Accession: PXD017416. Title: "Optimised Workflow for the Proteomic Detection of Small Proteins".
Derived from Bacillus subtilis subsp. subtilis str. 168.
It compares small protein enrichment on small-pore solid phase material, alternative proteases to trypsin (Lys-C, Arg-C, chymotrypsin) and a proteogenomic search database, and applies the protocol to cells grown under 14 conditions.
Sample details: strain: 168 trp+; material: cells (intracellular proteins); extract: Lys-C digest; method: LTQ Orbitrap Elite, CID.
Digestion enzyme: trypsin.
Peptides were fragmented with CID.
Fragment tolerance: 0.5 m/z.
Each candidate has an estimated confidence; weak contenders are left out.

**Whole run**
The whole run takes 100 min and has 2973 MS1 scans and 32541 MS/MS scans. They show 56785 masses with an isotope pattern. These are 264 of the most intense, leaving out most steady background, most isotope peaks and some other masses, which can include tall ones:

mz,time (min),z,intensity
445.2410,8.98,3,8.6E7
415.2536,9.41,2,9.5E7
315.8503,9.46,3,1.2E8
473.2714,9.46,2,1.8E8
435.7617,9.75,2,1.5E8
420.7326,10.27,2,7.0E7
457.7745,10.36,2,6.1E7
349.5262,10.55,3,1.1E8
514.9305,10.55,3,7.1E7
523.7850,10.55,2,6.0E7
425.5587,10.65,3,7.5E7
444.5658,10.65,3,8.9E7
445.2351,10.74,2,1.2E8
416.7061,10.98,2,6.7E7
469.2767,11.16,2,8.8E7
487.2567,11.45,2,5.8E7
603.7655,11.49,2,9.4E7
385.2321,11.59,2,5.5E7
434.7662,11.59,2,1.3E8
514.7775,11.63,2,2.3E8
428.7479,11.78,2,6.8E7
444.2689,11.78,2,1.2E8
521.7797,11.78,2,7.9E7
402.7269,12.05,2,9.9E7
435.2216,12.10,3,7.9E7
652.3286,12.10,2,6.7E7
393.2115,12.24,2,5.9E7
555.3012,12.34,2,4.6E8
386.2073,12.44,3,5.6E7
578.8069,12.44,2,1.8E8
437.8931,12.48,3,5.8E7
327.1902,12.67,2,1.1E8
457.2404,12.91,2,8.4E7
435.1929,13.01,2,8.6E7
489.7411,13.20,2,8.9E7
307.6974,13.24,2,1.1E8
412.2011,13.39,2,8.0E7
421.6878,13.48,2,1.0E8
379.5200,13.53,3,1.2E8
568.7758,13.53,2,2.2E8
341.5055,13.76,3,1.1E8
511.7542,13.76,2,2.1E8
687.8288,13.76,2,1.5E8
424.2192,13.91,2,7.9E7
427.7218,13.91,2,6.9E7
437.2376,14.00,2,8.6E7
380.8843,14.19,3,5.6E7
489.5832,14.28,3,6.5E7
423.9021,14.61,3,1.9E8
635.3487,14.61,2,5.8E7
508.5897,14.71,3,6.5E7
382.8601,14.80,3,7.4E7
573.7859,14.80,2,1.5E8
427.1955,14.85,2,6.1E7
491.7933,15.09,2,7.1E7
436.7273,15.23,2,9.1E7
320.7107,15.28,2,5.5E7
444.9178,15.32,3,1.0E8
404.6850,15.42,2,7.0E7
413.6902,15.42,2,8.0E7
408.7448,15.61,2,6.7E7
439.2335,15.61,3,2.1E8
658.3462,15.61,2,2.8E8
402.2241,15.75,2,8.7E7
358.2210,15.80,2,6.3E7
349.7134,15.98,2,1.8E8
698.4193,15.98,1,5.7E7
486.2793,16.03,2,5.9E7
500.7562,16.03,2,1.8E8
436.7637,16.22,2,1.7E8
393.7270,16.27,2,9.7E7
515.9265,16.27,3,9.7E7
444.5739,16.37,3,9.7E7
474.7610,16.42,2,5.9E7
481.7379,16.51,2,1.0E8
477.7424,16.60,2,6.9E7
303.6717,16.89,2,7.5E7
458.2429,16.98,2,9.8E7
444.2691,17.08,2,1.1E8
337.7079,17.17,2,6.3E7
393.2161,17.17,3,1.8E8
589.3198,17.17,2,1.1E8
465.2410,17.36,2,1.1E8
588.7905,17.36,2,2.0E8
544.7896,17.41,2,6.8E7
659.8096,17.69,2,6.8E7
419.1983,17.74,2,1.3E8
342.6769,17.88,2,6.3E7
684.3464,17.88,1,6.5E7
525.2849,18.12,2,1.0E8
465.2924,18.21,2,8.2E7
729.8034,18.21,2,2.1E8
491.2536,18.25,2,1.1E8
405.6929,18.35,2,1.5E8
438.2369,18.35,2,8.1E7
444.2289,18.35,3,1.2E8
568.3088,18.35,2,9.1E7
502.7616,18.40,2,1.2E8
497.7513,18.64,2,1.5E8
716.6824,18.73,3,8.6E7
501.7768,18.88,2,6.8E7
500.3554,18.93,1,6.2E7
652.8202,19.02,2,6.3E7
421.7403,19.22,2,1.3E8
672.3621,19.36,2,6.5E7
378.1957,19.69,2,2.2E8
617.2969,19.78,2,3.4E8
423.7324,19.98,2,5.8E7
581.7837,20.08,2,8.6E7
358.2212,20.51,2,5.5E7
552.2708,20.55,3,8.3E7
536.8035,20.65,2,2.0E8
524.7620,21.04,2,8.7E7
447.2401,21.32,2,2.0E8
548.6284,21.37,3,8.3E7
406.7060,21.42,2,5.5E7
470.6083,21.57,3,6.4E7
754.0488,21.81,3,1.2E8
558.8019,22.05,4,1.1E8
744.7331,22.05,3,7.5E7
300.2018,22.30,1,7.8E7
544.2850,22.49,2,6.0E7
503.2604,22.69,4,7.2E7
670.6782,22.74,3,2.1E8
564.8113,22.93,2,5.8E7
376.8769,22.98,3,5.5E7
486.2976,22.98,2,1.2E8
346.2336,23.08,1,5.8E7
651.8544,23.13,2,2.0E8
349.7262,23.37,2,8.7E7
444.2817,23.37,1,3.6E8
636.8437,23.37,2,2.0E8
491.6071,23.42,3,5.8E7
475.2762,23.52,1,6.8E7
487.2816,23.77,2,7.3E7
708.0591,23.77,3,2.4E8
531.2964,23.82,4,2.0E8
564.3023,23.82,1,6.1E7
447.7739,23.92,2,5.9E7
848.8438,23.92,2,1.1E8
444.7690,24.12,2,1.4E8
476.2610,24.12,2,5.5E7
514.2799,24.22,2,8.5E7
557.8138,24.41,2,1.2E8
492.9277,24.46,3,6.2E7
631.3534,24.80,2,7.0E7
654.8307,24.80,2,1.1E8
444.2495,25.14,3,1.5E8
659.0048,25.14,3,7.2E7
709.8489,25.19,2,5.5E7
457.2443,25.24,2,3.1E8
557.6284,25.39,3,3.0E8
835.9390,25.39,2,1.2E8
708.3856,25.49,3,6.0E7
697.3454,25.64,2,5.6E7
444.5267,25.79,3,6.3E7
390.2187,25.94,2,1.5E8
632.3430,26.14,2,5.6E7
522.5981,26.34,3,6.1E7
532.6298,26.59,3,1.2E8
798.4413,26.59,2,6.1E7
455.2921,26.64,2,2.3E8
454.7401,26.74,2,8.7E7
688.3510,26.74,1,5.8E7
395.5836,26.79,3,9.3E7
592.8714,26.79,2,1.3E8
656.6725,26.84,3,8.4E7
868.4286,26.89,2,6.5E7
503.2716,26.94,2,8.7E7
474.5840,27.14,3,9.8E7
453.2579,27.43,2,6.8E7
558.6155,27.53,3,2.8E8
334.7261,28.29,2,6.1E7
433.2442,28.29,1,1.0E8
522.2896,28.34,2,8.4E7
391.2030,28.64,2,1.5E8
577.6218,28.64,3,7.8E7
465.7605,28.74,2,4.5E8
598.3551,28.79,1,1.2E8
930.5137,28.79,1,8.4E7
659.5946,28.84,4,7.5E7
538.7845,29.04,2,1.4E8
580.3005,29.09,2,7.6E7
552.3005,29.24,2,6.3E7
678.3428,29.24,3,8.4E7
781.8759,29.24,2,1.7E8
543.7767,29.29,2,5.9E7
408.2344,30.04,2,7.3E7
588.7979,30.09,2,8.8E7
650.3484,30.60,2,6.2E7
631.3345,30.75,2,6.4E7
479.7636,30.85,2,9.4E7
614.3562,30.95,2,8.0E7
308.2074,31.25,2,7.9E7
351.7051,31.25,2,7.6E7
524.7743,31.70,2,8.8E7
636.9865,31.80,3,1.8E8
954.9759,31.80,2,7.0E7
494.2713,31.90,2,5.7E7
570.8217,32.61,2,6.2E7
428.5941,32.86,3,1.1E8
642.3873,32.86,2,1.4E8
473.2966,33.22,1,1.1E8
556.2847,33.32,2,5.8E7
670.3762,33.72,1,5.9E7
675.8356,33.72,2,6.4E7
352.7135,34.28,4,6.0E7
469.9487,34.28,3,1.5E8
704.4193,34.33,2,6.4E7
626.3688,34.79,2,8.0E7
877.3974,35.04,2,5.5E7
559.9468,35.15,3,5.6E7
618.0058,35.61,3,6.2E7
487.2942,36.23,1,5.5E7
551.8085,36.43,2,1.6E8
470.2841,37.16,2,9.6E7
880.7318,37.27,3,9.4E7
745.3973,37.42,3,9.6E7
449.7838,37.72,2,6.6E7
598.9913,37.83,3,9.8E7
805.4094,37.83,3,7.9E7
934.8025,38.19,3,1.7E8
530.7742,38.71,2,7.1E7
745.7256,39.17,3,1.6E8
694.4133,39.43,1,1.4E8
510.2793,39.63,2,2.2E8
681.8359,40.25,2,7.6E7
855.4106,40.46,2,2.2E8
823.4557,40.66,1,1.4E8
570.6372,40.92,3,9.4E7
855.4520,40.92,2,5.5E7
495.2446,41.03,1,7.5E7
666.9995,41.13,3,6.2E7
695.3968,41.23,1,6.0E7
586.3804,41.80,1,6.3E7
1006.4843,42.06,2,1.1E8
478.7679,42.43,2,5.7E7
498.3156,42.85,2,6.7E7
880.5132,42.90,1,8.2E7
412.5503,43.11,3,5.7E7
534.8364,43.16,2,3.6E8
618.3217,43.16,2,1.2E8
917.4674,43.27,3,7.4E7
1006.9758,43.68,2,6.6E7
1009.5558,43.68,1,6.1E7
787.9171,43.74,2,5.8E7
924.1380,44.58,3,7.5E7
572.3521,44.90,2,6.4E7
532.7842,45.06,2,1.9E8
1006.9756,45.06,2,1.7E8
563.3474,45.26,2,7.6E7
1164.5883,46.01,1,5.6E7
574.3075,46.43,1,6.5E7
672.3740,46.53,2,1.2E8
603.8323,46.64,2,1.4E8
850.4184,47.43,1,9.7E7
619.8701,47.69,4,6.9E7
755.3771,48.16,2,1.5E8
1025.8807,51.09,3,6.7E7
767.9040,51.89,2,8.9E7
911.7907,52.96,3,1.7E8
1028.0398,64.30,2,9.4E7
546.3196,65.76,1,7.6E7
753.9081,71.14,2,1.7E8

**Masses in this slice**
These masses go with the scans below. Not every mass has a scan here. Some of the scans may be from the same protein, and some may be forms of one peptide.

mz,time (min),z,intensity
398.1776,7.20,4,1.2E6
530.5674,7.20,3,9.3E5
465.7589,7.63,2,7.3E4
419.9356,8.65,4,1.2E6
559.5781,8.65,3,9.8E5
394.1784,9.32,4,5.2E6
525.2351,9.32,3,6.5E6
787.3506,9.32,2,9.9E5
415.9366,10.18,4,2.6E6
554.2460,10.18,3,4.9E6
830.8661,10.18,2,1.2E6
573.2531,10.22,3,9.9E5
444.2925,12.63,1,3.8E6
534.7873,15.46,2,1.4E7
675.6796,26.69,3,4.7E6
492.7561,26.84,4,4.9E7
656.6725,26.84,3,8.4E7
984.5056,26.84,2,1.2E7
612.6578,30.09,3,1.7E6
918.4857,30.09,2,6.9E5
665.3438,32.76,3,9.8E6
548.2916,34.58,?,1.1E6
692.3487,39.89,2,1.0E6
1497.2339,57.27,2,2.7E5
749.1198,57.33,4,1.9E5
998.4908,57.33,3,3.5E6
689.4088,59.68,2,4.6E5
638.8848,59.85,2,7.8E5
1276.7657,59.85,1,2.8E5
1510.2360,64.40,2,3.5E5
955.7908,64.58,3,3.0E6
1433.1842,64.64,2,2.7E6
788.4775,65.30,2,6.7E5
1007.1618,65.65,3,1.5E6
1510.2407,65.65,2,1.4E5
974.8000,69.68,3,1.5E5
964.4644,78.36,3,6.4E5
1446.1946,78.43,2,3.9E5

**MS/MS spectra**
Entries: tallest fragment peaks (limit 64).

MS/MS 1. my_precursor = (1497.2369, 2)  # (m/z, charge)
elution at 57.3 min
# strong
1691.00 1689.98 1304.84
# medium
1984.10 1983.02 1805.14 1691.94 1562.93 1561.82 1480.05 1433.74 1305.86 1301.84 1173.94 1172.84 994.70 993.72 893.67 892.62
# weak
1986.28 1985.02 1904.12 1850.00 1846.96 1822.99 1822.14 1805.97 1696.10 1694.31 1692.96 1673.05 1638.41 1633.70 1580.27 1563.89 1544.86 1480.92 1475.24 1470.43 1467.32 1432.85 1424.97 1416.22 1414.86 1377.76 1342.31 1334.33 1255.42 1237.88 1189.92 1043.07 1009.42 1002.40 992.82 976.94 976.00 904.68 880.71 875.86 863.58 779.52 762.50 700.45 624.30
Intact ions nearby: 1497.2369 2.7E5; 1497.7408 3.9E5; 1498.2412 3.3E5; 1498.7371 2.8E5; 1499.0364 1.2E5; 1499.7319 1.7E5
Possible identities:
1. KFNIEFITPVDGAFLEYEQQSENFK 0.99
Labelled peaks:
y5 624.30
b6-NH3 762.50
b6 779.52
y7-NH3 863.58
y7 880.71
b7 892.62
b8 993.72
b8 iso1 994.70
b10-NH3 or y9 1172.84
b10 1189.92
y10 1301.84
b11 1304.84
b11 iso1 1305.86
b13 1432.85
y12-NH3 1544.86
y12 1561.82
y14-NH3 1673.05
y14 1689.98
y14 iso1 1691.00
b16-NH3 or y15 1805.14
b16 1822.14
b16 iso1 1822.99
y16 1904.12
y17-H2O 1983.02
y17-H2O iso1 1984.10

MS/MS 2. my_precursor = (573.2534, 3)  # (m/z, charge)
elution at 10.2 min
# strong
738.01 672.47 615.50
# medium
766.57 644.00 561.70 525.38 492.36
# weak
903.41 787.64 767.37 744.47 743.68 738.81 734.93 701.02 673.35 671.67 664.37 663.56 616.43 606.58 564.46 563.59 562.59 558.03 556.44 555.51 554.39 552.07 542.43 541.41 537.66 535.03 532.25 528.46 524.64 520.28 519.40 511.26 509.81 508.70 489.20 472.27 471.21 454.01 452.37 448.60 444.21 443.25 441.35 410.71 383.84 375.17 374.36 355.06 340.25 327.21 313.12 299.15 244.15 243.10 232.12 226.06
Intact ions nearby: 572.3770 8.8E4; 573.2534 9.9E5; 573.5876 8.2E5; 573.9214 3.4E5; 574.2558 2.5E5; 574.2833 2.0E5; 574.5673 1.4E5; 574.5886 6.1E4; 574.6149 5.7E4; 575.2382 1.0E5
Possible identities:
1. GSVMNPNDHPHGGGEGR 0.99
Labelled peaks:
y2 232.12
b3 244.15
y8 2+ 383.84
y9 2+ 452.37
b5-H2O 471.21
b5 489.20
y14 3+ 492.36
b10 2+ or y15 3+ 525.38
y6 532.25
y12 2+ 615.50
y13 2+ 672.47
y14 2+ 738.01
b15 2+ 743.68
y8 766.57
y8 iso1 767.37
y9 903.41

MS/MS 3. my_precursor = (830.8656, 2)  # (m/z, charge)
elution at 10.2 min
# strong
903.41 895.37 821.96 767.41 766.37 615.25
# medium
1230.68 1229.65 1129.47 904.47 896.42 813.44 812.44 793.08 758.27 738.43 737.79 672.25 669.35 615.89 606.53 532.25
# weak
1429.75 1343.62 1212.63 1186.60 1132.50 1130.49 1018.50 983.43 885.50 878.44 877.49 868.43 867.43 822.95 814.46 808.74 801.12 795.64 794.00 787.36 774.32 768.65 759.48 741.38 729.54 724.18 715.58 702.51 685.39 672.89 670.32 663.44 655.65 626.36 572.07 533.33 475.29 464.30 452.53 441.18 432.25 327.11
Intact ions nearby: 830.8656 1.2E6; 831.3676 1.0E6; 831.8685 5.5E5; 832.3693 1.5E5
Compared with scan 2, this peptide measures about 57.02 Da lighter. Recurring here: that scan's y6, y8, y9, y13 2+ and y14 2+. Shifted by that mass, divided by the ion's charge: that scan's b5 to 432.25 (b4 here), b15 2+ to 715.58 (b14 2+ here).
Possible identities:
1. SVMNPNDHPHGGGEGR 0.99
Labelled peaks:
b4 432.25
y5 475.29
y6 532.25
y6 iso1 533.33
y12 2+ or a6 615.25
b6-NH3 626.36
y13-H2O 2+ 663.44
y7 669.35
y7 iso1 670.32
y13 2+ 672.25
b14 2+ 715.58
y14 2+ 737.79
b7-NH3 741.38
b7 758.27
y8 766.37
y8 iso1 767.41
y15 2+ 787.36
precursor-H2O 2+ 821.96
a8 867.43
b8-H2O 877.49
y9-H2O 885.50
b8 895.37
b8 iso1 896.42
y9 903.41
y9 iso1 904.47
y10 1018.50
b10 1129.47
b10 iso1 1130.49
y11 1132.50
b11 1186.60
y12 1229.65
y12 iso1 1230.68
y13 1343.62

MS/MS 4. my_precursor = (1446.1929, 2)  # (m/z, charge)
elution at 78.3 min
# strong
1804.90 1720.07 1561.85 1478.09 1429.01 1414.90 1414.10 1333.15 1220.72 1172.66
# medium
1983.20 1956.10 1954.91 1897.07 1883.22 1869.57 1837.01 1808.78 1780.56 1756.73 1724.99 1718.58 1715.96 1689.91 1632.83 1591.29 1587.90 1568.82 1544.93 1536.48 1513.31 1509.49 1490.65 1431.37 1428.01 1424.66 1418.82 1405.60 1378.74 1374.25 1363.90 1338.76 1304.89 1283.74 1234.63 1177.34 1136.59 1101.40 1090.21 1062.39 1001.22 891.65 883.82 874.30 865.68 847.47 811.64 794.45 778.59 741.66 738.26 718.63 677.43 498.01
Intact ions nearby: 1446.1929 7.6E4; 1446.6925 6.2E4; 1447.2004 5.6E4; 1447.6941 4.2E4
Possible identities:
1. (+26)-FNIEFITPVDGAFLEYEQQSENFK 0.40
Labelled peaks:
b5 677.43
b7 891.65
y17 2+ 1001.22
y9 1172.66
y10-H2O 1283.74
y11 1414.90
y12 1561.85
y13 1632.83
y14 1689.91
b15 1720.07
y15 1804.90
b16 1883.22

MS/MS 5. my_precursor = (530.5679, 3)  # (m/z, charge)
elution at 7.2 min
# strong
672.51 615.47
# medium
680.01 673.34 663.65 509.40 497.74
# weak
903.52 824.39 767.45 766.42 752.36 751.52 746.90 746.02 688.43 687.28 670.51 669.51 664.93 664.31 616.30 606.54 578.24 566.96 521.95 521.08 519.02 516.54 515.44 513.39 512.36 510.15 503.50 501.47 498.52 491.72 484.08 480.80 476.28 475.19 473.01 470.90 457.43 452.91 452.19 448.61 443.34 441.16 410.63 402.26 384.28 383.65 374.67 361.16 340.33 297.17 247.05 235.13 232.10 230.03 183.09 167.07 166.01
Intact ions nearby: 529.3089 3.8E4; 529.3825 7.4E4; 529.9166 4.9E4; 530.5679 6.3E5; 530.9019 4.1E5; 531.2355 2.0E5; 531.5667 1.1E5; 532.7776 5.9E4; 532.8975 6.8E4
Relative to scan 3, this peptide measures about 71.03 Da lighter. Recurring here: scan 3's y8 and y13 2+. Moved by the same mass, divided by the ion's charge: scan 3's b7 to 687.28 (b6 here), b14 2+ to 680.01 (b13 2+ here).
Possible identities:
1. VM(ox)NPNDHPHGGGEGR 0.99
Labelled peaks:
y2 232.10
b2 247.05
y8 2+ 383.65
b4-NH3 441.16
y14 3+ 497.74
y10 2+ 509.40
y11 2+ 566.96
y12 2+ or b12 2+ 615.47
y13-H2O 2+ or y13-NH3 2+ 663.65
y13 2+ 672.51
b13 2+ 680.01
b6 687.28
b6 iso1 688.43
y14 2+ 746.02
y8 766.42
y8 iso1 767.45

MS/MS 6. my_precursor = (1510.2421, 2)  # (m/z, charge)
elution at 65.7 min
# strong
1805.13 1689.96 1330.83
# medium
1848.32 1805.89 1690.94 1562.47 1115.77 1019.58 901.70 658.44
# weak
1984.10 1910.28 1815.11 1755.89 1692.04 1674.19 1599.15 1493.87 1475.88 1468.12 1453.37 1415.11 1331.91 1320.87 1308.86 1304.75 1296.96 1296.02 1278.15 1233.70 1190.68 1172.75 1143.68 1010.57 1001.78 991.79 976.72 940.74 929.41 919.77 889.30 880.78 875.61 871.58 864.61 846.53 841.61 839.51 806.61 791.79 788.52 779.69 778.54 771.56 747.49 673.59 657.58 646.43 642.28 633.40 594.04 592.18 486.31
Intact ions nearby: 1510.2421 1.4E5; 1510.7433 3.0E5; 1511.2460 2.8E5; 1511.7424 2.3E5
Possible identities:
1. (+26)-KFNIEFITPVDGAFLEYEQQSENFK 0.25
Labelled peaks:
b5 658.44
b6-NH3 788.52
y7 880.78
b7-NH3 901.70
b8-H2O 1001.78
b8 1019.58
y9 1172.75
b11 1330.83
b11 iso1 1331.91
y14 1689.96
y14 iso1 1690.94
y15 1805.13
b16 1848.32
y17-NH3 1984.10

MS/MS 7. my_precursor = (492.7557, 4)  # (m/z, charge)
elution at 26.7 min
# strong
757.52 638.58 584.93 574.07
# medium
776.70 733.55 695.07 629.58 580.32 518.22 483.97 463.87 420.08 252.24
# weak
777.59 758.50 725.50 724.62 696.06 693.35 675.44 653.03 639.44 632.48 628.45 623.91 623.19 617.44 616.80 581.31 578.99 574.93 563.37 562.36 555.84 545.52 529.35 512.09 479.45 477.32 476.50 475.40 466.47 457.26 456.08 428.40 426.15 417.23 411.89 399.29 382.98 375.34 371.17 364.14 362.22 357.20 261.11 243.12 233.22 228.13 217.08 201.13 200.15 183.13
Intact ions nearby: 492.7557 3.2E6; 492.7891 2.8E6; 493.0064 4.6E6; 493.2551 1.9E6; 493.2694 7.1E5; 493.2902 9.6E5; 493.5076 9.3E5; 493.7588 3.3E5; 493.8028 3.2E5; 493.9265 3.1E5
Possible identities:
1. TDSLYIEGVSERDVRTK 0.99
Labelled peaks:
b2 217.08
y4 2+ 252.24
y12 3+ 463.87
y13 3+ 518.22
y9 2+ 545.52
y10 2+ 574.07
b5 580.32
b5 iso1 581.31
y15 3+ 584.93
y11-H2O 2+ 629.58
y11 2+ 638.58
b6 693.35
y12 2+ 695.07
b13-H2O 2+ 724.62
b13 2+ 733.55
y6-NH3 757.52
y6-NH3 iso1 758.50
y13 2+ 776.70

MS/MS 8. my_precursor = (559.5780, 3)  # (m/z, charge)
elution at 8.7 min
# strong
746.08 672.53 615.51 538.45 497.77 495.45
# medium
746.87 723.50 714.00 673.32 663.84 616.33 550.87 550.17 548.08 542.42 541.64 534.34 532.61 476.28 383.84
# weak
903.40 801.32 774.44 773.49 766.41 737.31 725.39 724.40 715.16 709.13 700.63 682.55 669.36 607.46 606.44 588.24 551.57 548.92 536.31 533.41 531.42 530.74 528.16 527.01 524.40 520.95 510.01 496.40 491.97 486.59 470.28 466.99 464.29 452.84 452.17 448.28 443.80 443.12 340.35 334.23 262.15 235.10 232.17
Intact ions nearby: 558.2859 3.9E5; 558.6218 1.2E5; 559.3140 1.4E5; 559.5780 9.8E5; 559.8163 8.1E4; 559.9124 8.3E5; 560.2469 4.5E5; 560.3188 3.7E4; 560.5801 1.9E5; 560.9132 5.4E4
Relative to scan 3, this peptide measures about 16.00 Da heavier. The peaks in common include that scan's y7, y8, y9 and y13 2+. Moved by the same mass, divided by the ion's charge: that scan's b4 to 448.28, b7 to 774.44, b14 2+ to 723.50, y14 2+ to 746.08.
Possible identities:
1. SVM(ox)NPNDHPHGGGEGR 0.99
Labelled peaks:
y2 232.17
b3 334.23
y8 2+ 383.84
b4 448.28
y9 2+ 452.17
y14 3+ 497.77
y15 3+ 530.74
y12 2+ 615.51
y7 669.36
y13 2+ 672.53
b14 2+ 723.50
y14 2+ 746.08
y8 766.41
b7 774.44
y9 903.40

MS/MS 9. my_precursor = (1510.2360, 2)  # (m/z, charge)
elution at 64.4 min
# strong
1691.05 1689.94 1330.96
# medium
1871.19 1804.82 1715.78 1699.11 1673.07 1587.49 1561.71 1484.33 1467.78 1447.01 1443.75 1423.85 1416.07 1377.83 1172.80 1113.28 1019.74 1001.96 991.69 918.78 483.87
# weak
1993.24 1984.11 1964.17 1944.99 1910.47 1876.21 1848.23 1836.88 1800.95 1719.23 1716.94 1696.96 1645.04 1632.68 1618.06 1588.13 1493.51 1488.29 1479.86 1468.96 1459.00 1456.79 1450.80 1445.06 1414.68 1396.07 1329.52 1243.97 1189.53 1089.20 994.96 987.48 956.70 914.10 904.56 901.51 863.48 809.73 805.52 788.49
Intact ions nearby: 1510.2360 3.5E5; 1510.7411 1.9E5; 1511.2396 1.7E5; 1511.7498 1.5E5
Possible identities:
1. (+26)-KFNIEFITPVDGAFLEYEQQSENFK 0.30
Labelled peaks:
b6-NH3 788.49
b6 805.52
y7-NH3 863.48
b7-NH3 901.51
b7 918.78
a8 or y8-H2O 991.69
b8 1019.74
y9 1172.80
b11 1330.96
y11 1414.68
b13 1459.00
y12 1561.71
b14-H2O 1588.13
y13 1632.68
y14 1689.94
y14 iso1 1691.05
b15 1719.23
y15 1804.82
b16 1848.23
y17-NH3 1984.11
b17-H2O 1993.24

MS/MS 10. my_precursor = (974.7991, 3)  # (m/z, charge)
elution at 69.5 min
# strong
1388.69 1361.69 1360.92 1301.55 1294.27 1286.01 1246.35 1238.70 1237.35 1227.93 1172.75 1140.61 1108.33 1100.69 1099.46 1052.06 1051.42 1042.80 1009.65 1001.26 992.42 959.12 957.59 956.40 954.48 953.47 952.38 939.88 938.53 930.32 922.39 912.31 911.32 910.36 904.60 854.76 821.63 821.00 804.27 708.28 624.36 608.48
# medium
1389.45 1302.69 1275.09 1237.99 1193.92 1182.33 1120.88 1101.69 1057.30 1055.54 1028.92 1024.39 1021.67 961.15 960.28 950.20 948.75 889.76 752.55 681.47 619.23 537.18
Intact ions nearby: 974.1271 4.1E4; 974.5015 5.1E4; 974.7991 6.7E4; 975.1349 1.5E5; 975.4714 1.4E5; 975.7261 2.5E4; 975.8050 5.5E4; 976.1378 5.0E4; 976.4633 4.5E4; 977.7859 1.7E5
Compared with scan 1, this peptide measures about 71.08 Da lighter. Shared peaks include scan 1's y5 and y10. Shifted by that mass: that scan's b7 to 821.63 (b6 here), b8 to 922.39 (b7 here), b13 to 1361.69 (b12 here).
Possible identities:
1. (cam)-FNIEFITPVDGAFLEYEQQSENFK 0.60
2. FNIE(cam)FITPVDGAFLEYEQQSENFK 0.10
Too few site-determining ions to place the modification firmly.
Labelled peaks, assuming the first:
y4 537.18
y5 624.36
b12 2+ 681.47
y6 752.55
b6 821.63
b7 922.39
b16-H2O 2+ 948.75
y16 2+ 952.38
y17 2+ 1001.26
y8 1009.65
y18 2+ 1051.42
y19 2+ 1108.33
y9 1172.75
b20 2+ 1193.92
y21 2+ 1246.35
y10 1301.55
b12 1361.69
b23 2+ 1388.69

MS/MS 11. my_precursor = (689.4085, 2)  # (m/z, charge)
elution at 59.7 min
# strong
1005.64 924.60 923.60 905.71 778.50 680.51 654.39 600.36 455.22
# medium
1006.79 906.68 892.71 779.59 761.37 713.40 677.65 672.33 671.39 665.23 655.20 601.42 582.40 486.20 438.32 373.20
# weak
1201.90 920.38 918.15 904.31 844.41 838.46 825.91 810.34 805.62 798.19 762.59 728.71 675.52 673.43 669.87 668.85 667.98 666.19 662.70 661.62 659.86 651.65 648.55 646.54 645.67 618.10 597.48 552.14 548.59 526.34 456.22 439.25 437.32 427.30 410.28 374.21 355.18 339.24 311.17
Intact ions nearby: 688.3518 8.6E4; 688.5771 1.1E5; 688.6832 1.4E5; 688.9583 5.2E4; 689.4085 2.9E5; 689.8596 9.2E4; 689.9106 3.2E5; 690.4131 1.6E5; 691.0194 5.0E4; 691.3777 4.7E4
Possible identities:
1. VGNALPLINIPVGT 0.99
Labelled peaks:
y4-H2O 355.18
y4 373.20
y4 iso1 374.21
a5 427.30
b5-H2O 437.32
b5-NH3 438.32
b5-NH3 iso1 439.25
b5 455.22
b5 iso1 456.22
y5 486.20
y6-H2O 582.40
y6 600.36
y6 iso1 601.42
precursor-H2O 2+ 680.51
y7 713.40
b8-NH3 761.37
b8 778.50
b8 iso1 779.59
y9 923.60
y9 iso1 924.60
b10 1005.64
b10 iso1 1006.79

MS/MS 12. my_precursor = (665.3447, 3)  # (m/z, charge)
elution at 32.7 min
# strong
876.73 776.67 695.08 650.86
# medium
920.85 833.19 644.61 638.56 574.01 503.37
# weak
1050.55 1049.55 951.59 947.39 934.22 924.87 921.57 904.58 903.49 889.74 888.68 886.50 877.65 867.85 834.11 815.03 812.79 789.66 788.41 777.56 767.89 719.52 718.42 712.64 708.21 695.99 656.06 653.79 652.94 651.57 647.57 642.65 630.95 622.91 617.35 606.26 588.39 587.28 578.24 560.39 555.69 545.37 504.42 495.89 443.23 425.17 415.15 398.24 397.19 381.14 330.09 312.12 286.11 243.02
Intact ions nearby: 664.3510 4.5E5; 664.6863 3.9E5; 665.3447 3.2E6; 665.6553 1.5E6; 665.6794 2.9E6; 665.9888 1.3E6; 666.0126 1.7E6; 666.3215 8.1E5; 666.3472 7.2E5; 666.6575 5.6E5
Compared with scan 7, the neutral mass is about 26.02 Da heavier. Recurring here: scan 7's y9 2+, y10 2+, y11 2+, y12 2+ and y13 2+. Moved by the same mass: that scan's b2 to 243.02, b5 to 606.26.
Possible identities:
1. (+26)-TDSLYIEGVSERDVRTK 0.85
Labelled peaks:
b2 243.02
b3-H2O 312.12
b3 330.09
b4 443.23
y8 2+ 495.89
y4 503.37
y4 iso1 504.42
y9 2+ 545.37
y10 2+ 574.01
b5 606.26
y11 2+ 638.56
y12 2+ 695.08
y13 2+ 776.67
y14 2+ 833.19
y15 2+ 876.73
y7 903.49
y16 2+ 934.22

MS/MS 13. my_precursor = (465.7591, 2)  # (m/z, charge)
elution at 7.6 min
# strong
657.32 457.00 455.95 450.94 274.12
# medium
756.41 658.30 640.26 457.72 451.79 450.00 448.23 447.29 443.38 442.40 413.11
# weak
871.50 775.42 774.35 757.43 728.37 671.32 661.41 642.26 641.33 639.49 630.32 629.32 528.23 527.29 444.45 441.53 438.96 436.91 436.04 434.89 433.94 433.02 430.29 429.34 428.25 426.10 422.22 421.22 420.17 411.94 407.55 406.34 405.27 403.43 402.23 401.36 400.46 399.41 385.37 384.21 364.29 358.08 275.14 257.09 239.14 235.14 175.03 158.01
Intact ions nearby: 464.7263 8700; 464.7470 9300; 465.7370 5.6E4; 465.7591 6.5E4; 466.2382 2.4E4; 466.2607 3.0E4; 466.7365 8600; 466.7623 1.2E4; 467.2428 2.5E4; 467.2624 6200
Possible identities:
1. RLNSGEVR 0.98
Labelled peaks:
y1-NH3 158.01
y1 175.03
y2-NH3 257.09
y2 274.12
b3 384.21
precursor-H2O 2+ 457.00
precursor-NH3 2+ 457.72
b5 528.23
a6 629.32
b6-NH3 640.26
b6-NH3 iso1 641.33
b6 657.32
b6 iso1 658.30
a7 728.37
b7 756.41
y7 774.35
y7 iso1 775.42

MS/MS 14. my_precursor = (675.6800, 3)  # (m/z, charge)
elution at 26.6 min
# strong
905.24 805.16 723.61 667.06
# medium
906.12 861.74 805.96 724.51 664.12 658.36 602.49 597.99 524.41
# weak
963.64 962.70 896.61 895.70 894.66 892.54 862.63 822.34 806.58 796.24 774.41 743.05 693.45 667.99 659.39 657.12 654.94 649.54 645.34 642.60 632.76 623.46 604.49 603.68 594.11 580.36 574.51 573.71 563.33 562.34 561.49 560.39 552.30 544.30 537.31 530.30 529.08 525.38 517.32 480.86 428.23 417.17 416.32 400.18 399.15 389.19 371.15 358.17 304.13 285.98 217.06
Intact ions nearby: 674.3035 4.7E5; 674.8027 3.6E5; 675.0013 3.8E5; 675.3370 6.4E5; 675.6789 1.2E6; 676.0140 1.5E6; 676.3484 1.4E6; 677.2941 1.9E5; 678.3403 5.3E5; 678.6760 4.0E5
Possible identities:
1. TDSLYIEGVSERD(cam)VRTK 0.35
2. TDSLYIEGVSE(cam)RDVRTK 0.15
3. TDSLYIEGVSERDVRTK(cam) 0.05
Too few site-determining ions to place the modification firmly.
Labelled peaks, assuming the first:
b2 217.06
b3 304.13
b4-H2O 399.15
b4-H2O iso1 400.18
b4 417.17
y8 2+ or b10-H2O 2+ 524.41
b5-H2O 562.34
b5 580.36
b11 2+ 597.99
y10 2+ 602.49
y5-NH3 or y11-NH3 2+ 658.36
y11 2+ 667.06
b6 693.45
y12 2+ 723.61
y13 2+ 805.16
y14 2+ 861.74
y15 2+ 905.24
y16 2+ 962.70

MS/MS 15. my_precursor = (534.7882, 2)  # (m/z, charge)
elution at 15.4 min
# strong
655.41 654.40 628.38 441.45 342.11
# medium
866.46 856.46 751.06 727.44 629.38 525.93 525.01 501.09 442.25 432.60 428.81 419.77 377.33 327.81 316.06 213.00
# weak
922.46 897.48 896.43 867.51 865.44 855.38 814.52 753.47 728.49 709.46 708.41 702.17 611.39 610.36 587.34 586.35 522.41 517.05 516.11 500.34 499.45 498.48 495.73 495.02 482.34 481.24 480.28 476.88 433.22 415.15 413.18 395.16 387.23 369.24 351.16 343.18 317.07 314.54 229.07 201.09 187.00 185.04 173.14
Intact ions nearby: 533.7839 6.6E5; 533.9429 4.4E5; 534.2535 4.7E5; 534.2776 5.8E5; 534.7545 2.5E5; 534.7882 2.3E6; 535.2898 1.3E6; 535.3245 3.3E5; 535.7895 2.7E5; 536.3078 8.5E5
Possible identities:
1. (+26)-ADEVPVREK 0.80
Labelled peaks:
a2 185.04
b2 213.00
b3 342.11
a4 413.18
y7-H2O 2+ 419.77
y7 2+ 428.81
y5-H2O 610.36
y5 628.38
y5 iso1 629.38
y6 727.44
y6 iso1 728.49
y7 856.46
b8 922.46

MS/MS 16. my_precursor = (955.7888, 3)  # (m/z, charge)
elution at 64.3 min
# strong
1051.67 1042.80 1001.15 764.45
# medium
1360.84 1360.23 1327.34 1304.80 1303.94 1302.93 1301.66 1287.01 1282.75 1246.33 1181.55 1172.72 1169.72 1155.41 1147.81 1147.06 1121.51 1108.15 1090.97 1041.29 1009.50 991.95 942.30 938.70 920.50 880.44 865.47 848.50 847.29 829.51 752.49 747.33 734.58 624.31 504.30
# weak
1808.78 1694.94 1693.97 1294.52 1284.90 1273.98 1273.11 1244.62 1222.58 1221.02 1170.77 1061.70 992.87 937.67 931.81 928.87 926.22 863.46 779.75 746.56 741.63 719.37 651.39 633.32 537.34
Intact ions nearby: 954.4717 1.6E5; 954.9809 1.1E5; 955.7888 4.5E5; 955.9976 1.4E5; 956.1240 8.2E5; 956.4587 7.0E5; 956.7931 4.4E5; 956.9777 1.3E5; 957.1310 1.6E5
Against scan 1, this peptide measures about 128.11 Da lighter. The peaks in common include that scan's y5, y7 and y10. Shifted by that mass: scan 1's b6 to 651.39 (b5 here), b7 to 764.45 (b6 here), b8 to 865.47 (b7 here), b10 to 1061.70 (b9 here), b13 to 1304.80 (b12 here).
Possible identities:
1. FNIEFITPVDGAFLEYEQQSENFK 0.99
Labelled peaks:
b4 504.30
y4 537.34
y5 624.31
b5-H2O 633.32
b5 651.39
y6 752.49
b6 764.45
y7-NH3 863.46
b7 865.47
y7 880.44
b16 2+ 928.87
y17 2+ 1001.15
y8 1009.50
y18-H2O 2+ 1042.80
y18 2+ 1051.67
b9 1061.70
y19 2+ 1108.15
b19 2+ 1121.51
y20-H2O 2+ or y9 1172.72
y20 2+ 1181.55
y21 2+ 1246.33
y10 1301.66
y22 2+ 1302.93
b12 1304.80
b15 1693.97
b15 iso1 1694.94

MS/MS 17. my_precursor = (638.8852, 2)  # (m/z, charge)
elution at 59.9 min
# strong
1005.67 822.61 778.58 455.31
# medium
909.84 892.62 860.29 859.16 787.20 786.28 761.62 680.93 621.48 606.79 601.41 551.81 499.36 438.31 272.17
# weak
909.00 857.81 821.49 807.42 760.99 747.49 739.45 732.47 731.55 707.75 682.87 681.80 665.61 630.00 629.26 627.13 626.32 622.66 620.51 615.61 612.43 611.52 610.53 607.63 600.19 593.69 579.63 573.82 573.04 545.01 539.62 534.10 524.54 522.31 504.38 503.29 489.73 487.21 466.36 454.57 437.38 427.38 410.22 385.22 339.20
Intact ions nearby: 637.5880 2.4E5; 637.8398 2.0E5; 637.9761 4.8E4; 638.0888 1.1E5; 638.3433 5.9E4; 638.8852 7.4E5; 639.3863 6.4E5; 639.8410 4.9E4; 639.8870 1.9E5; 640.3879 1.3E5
Against scan 11, this peptide measures about 101.05 Da lighter. Recurring here: scan 11's b5, b8 and b10. Moved by the same mass: scan 11's y4 to 272.17 (y3 here), y5 to 385.22 (y4 here), y6 to 499.36 (y5 here), y7 to 612.43 (y6 here), y9 to 822.61 (y8 here).
Possible identities:
1. VGNALPLINIPVG 0.90
Labelled peaks:
y3 272.17
y4 385.22
a5 427.38
b5-H2O 437.38
b5-NH3 438.31
b5 455.31
y5 499.36
y6 612.43
b8-NH3 761.62
b8 778.58
y8 822.61
b9 892.62
b10 1005.67

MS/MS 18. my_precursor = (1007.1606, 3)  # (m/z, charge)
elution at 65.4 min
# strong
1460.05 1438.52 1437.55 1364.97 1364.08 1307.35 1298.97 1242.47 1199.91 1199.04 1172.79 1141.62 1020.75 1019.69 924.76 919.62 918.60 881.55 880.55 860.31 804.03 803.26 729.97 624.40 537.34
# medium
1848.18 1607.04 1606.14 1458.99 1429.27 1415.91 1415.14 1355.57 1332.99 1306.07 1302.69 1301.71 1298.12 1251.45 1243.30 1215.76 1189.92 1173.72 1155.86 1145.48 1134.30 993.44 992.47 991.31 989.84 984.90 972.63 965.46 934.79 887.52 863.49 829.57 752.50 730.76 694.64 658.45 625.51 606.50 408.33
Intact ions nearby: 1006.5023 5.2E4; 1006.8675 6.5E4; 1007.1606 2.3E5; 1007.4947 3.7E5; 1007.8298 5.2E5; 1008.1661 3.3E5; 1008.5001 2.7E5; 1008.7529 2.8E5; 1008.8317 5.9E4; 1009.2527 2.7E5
Relative to scan 1, the neutral mass is about 26.00 Da heavier. Recurring here: scan 1's y5, y7 and y10. Moved by the same mass: scan 1's b7 to 918.60, b8 to 1019.69, b10 to 1215.76, b13 to 1458.99, b16 to 1848.18.
Possible identities:
1. (+26)-KFNIEFITPVDGAFLEYEQQSENFK 0.60
Labelled peaks:
y3 408.33
y4 537.34
y5 624.40
y5 iso1 625.51
b5 658.45
b12 2+ 694.64
b13 2+ 729.97
y6 752.50
b15 2+ 860.31
y7-NH3 863.49
y7 880.55
b7 918.60
b7 iso1 919.62
b16 2+ 924.76
b8 1019.69
b8 iso1 1020.75
y9 or y20-H2O 2+ 1172.79
b20-H2O 2+ 1189.92
b20 2+ 1199.04
b10 1215.76
b21 2+ 1242.47
y10 1301.71
y22 2+ 1302.69
b23 2+ 1364.08
b24 2+ 1437.55
b13 1458.99
b16 1848.18

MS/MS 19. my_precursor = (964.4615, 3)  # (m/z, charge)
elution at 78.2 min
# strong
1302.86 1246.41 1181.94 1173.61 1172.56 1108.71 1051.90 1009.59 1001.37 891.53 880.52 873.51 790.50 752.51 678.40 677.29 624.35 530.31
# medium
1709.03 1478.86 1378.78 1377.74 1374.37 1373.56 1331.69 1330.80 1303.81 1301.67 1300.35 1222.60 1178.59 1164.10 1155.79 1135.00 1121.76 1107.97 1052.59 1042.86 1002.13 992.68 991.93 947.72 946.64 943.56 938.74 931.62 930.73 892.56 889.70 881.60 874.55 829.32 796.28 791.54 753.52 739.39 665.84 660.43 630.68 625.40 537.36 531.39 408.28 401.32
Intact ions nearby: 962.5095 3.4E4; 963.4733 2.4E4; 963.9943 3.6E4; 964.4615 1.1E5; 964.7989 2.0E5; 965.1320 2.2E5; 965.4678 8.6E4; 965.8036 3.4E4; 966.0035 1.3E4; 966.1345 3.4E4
Compared with scan 16, this peptide measures about 26.02 Da heavier. Recurring here: that scan's y8, y10, y17 2+, y18 2+, y19 2+, y20 2+, y21 2+ and y22 2+. Shifted by that mass: that scan's b4 to 530.31, b5 to 677.29, b6 to 790.50, b7 to 891.53, b12 to 1330.80.
Possible identities:
1. (+26)-FNIEFITPVDGAFLEYEQQSENFK 0.90
Labelled peaks:
b3 401.32
y3 408.28
b4 530.31
b4 iso1 531.39
y4 537.36
y5 624.35
y5 iso1 625.40
b5-NH3 660.43
b12 2+ 665.84
b5 677.29
b5 iso1 678.40
b13 2+ 739.39
y6 752.51
y6 iso1 753.52
b6 790.50
b6 iso1 791.54
b14 2+ 796.28
b7-H2O 873.51
y7 880.52
y7 iso1 881.60
b7 891.53
b7 iso1 892.56
y16-H2O 2+ 943.56
y17 2+ 1001.37
y8 1009.59
y18 2+ 1051.90
y19 2+ 1107.97
b19 2+ 1135.00
y9 1172.56
y9 iso1 1173.61
y20 2+ 1181.94
y21 2+ 1246.41
y10 1301.67
y22 2+ 1302.86
b12 1330.80
b23 2+ 1373.56

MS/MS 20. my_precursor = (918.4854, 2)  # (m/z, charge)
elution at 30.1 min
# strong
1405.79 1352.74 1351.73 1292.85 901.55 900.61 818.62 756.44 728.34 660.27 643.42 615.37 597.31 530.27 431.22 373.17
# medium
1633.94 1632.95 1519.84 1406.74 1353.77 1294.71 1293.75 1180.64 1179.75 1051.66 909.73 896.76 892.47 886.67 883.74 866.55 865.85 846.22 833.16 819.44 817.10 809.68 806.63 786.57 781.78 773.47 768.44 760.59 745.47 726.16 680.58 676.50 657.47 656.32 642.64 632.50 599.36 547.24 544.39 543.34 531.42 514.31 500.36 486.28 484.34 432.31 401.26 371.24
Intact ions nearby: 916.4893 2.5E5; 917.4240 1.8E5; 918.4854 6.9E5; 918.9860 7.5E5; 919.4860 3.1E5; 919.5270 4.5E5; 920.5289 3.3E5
Possible identities:
1. SIGQVGNEQHELINIGK 0.99
Labelled peaks:
y4 431.22
a6 514.31
y5 544.39
b7 656.32
y6 657.47
y12 2+ 676.50
y13 2+ 726.16
b14 2+ 760.59
b8-NH3 768.44
y7 786.57
b15 2+ 817.10
y15 2+ 818.62
precursor-H2O 2+ 909.73
y9 1051.66
y10 1180.64
b12 1292.85
b12 iso1 1293.75
y11 1294.71
y12 1351.73
y12 iso1 1352.74
b13 1405.79
b13 iso1 1406.74
b14 1519.84
b15 1632.95
b15 iso1 1633.94

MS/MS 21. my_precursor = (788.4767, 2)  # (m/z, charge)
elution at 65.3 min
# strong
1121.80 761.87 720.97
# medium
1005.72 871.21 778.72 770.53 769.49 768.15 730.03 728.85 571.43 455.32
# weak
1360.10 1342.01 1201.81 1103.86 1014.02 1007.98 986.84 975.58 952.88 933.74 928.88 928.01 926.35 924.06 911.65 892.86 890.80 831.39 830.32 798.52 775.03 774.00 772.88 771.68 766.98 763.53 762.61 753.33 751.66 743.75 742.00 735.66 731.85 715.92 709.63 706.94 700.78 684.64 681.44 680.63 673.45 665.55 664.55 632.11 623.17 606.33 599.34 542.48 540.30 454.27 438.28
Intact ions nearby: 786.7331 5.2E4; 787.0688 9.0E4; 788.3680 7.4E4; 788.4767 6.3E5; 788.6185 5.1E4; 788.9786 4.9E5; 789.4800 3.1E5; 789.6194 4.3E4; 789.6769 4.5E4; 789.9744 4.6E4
Compared with scan 11, the neutral mass is about 198.14 Da heavier. The peaks in common include scan 11's b5, b8 and b10. Moved by the same mass: scan 11's y4 to 571.43 (y6 here), y5 to 684.64 (y7 here), y6 to 798.52 (y8 here), y7 to 911.65 (y9 here), y9 to 1121.80 (y11 here).
Possible identities:
1. VGNALPLINIPVGTVV 0.90
Labelled peaks:
b5-NH3 438.28
b5 455.32
y6 571.43
b7 665.55
y7 684.64
b8 778.72
y8 798.52
y9 911.65
b10 1005.72
y11-H2O 1103.86
y11 1121.80
b12 1201.81

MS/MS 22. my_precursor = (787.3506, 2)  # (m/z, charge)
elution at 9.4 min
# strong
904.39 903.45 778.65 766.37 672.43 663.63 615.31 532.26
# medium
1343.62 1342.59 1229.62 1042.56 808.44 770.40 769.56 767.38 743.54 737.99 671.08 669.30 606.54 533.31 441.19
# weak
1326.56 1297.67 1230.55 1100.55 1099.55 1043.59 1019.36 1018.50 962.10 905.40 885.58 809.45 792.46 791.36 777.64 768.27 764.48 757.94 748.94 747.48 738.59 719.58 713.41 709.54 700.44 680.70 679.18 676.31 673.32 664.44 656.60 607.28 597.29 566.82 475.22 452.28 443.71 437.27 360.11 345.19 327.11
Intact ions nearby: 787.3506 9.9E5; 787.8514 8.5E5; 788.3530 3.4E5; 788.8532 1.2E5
Compared with scan 5, this peptide measures about 16.00 Da lighter. Shared peaks include that scan's y8, y11 2+ and y13 2+. Moved by the same mass, divided by the ion's charge: that scan's y14 2+ to 737.99.
Possible identities:
1. VMNPNDHPHGGGEGR 0.99
Labelled peaks:
b3-H2O 327.11
b3 345.19
y9 2+ 452.28
y5 475.22
y6 532.26
y6 iso1 533.31
y11 2+ 566.82
y12-H2O 2+ 606.54
y12 2+ 615.31
y7 669.30
y13 2+ 672.43
y14 2+ 737.99
y8 766.37
y8 iso1 767.38
precursor-H2O 2+ 778.65
b7-NH3 791.36
b7 808.44
b7 iso1 809.45
y9-H2O 885.58
y9 903.45
y9 iso1 904.39
b8 905.40
y10 1018.50
b9 1042.56
b9 iso1 1043.59
b10 1099.55
b10 iso1 1100.55
y12 1229.62
y12 iso1 1230.55
y13-NH3 1326.56
b13 1342.59
y13 1343.62

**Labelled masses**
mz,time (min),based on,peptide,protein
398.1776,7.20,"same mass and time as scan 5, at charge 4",VM(ox)NPNDHPHGGGEGR,rplB
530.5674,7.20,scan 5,VM(ox)NPNDHPHGGGEGR,rplB
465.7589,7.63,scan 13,RLNSGEVR,rplB
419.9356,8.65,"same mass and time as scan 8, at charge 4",SVM(ox)NPNDHPHGGGEGR,rplB
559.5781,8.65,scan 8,SVM(ox)NPNDHPHGGGEGR,rplB
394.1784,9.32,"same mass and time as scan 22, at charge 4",VMNPNDHPHGGGEGR,rplB
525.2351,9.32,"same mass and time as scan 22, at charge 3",VMNPNDHPHGGGEGR,rplB
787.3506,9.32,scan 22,VMNPNDHPHGGGEGR,rplB
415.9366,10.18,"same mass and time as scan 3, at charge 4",SVMNPNDHPHGGGEGR,rplB
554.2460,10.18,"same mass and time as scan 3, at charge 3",SVMNPNDHPHGGGEGR,rplB
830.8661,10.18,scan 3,SVMNPNDHPHGGGEGR,rplB
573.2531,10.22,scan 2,GSVMNPNDHPHGGGEGR,rplB
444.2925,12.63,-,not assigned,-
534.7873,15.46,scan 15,(+26)-ADEVPVREK (uncertain),"rpoY, if the peptide is right"
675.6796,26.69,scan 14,TDSLYIEGVSERD(cam)VRTK (only a guess),"rpoY, if the peptide is right"
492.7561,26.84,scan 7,TDSLYIEGVSERDVRTK,rpoY
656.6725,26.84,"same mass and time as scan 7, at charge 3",TDSLYIEGVSERDVRTK,rpoY
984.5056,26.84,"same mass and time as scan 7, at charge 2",TDSLYIEGVSERDVRTK,rpoY
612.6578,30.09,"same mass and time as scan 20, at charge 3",SIGQVGNEQHELINIGK,rplB
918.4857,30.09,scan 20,SIGQVGNEQHELINIGK,rplB
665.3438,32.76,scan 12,(+26)-TDSLYIEGVSERDVRTK,rpoY
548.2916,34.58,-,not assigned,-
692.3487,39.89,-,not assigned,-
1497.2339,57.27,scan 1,KFNIEFITPVDGAFLEYEQQSENFK,rpoY
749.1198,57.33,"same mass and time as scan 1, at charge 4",KFNIEFITPVDGAFLEYEQQSENFK,rpoY
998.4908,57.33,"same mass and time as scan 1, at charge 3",KFNIEFITPVDGAFLEYEQQSENFK,rpoY
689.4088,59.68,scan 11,VGNALPLINIPVGT,rplB
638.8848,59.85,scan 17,VGNALPLINIPVG,rplB
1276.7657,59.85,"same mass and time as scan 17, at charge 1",VGNALPLINIPVG,rplB
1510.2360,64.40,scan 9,(+26)-KFNIEFITPVDGAFLEYEQQSENFK (only a guess),"rpoY, if the peptide is right"
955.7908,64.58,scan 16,FNIEFITPVDGAFLEYEQQSENFK,rpoY
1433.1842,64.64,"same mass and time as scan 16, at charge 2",FNIEFITPVDGAFLEYEQQSENFK,rpoY
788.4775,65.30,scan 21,VGNALPLINIPVGTVV,rplB
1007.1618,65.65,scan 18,(+26)-KFNIEFITPVDGAFLEYEQQSENFK (uncertain),"rpoY, if the peptide is right"
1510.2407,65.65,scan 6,(+26)-KFNIEFITPVDGAFLEYEQQSENFK (only a guess),"rpoY, if the peptide is right"
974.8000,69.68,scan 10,(cam)-FNIEFITPVDGAFLEYEQQSENFK (uncertain),"rpoY, if the peptide is right"
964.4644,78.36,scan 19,(+26)-FNIEFITPVDGAFLEYEQQSENFK,rpoY
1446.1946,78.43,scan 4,(+26)-FNIEFITPVDGAFLEYEQQSENFK (only a guess),"rpoY, if the peptide is right"

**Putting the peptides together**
- Scans 1, 7, 12, 16 and 19: 3 peptides of DNA-directed RNA polymerase subunit epsilon (rpoY, O31718). These scans cover residues 20-36 and 41-65 of its 69 residues. Scans 4, 6, 9, 10, 14, 15 and 18 may belong here too.
- Scans 2, 3, 5, 8, 11, 13, 17, 20, 21 and 22: 8 peptides of Large ribosomal subunit protein uL2 (rplB, P42919). These scans cover residues 126-141, 175-182, 191-207 and 222-238 of its 277 residues.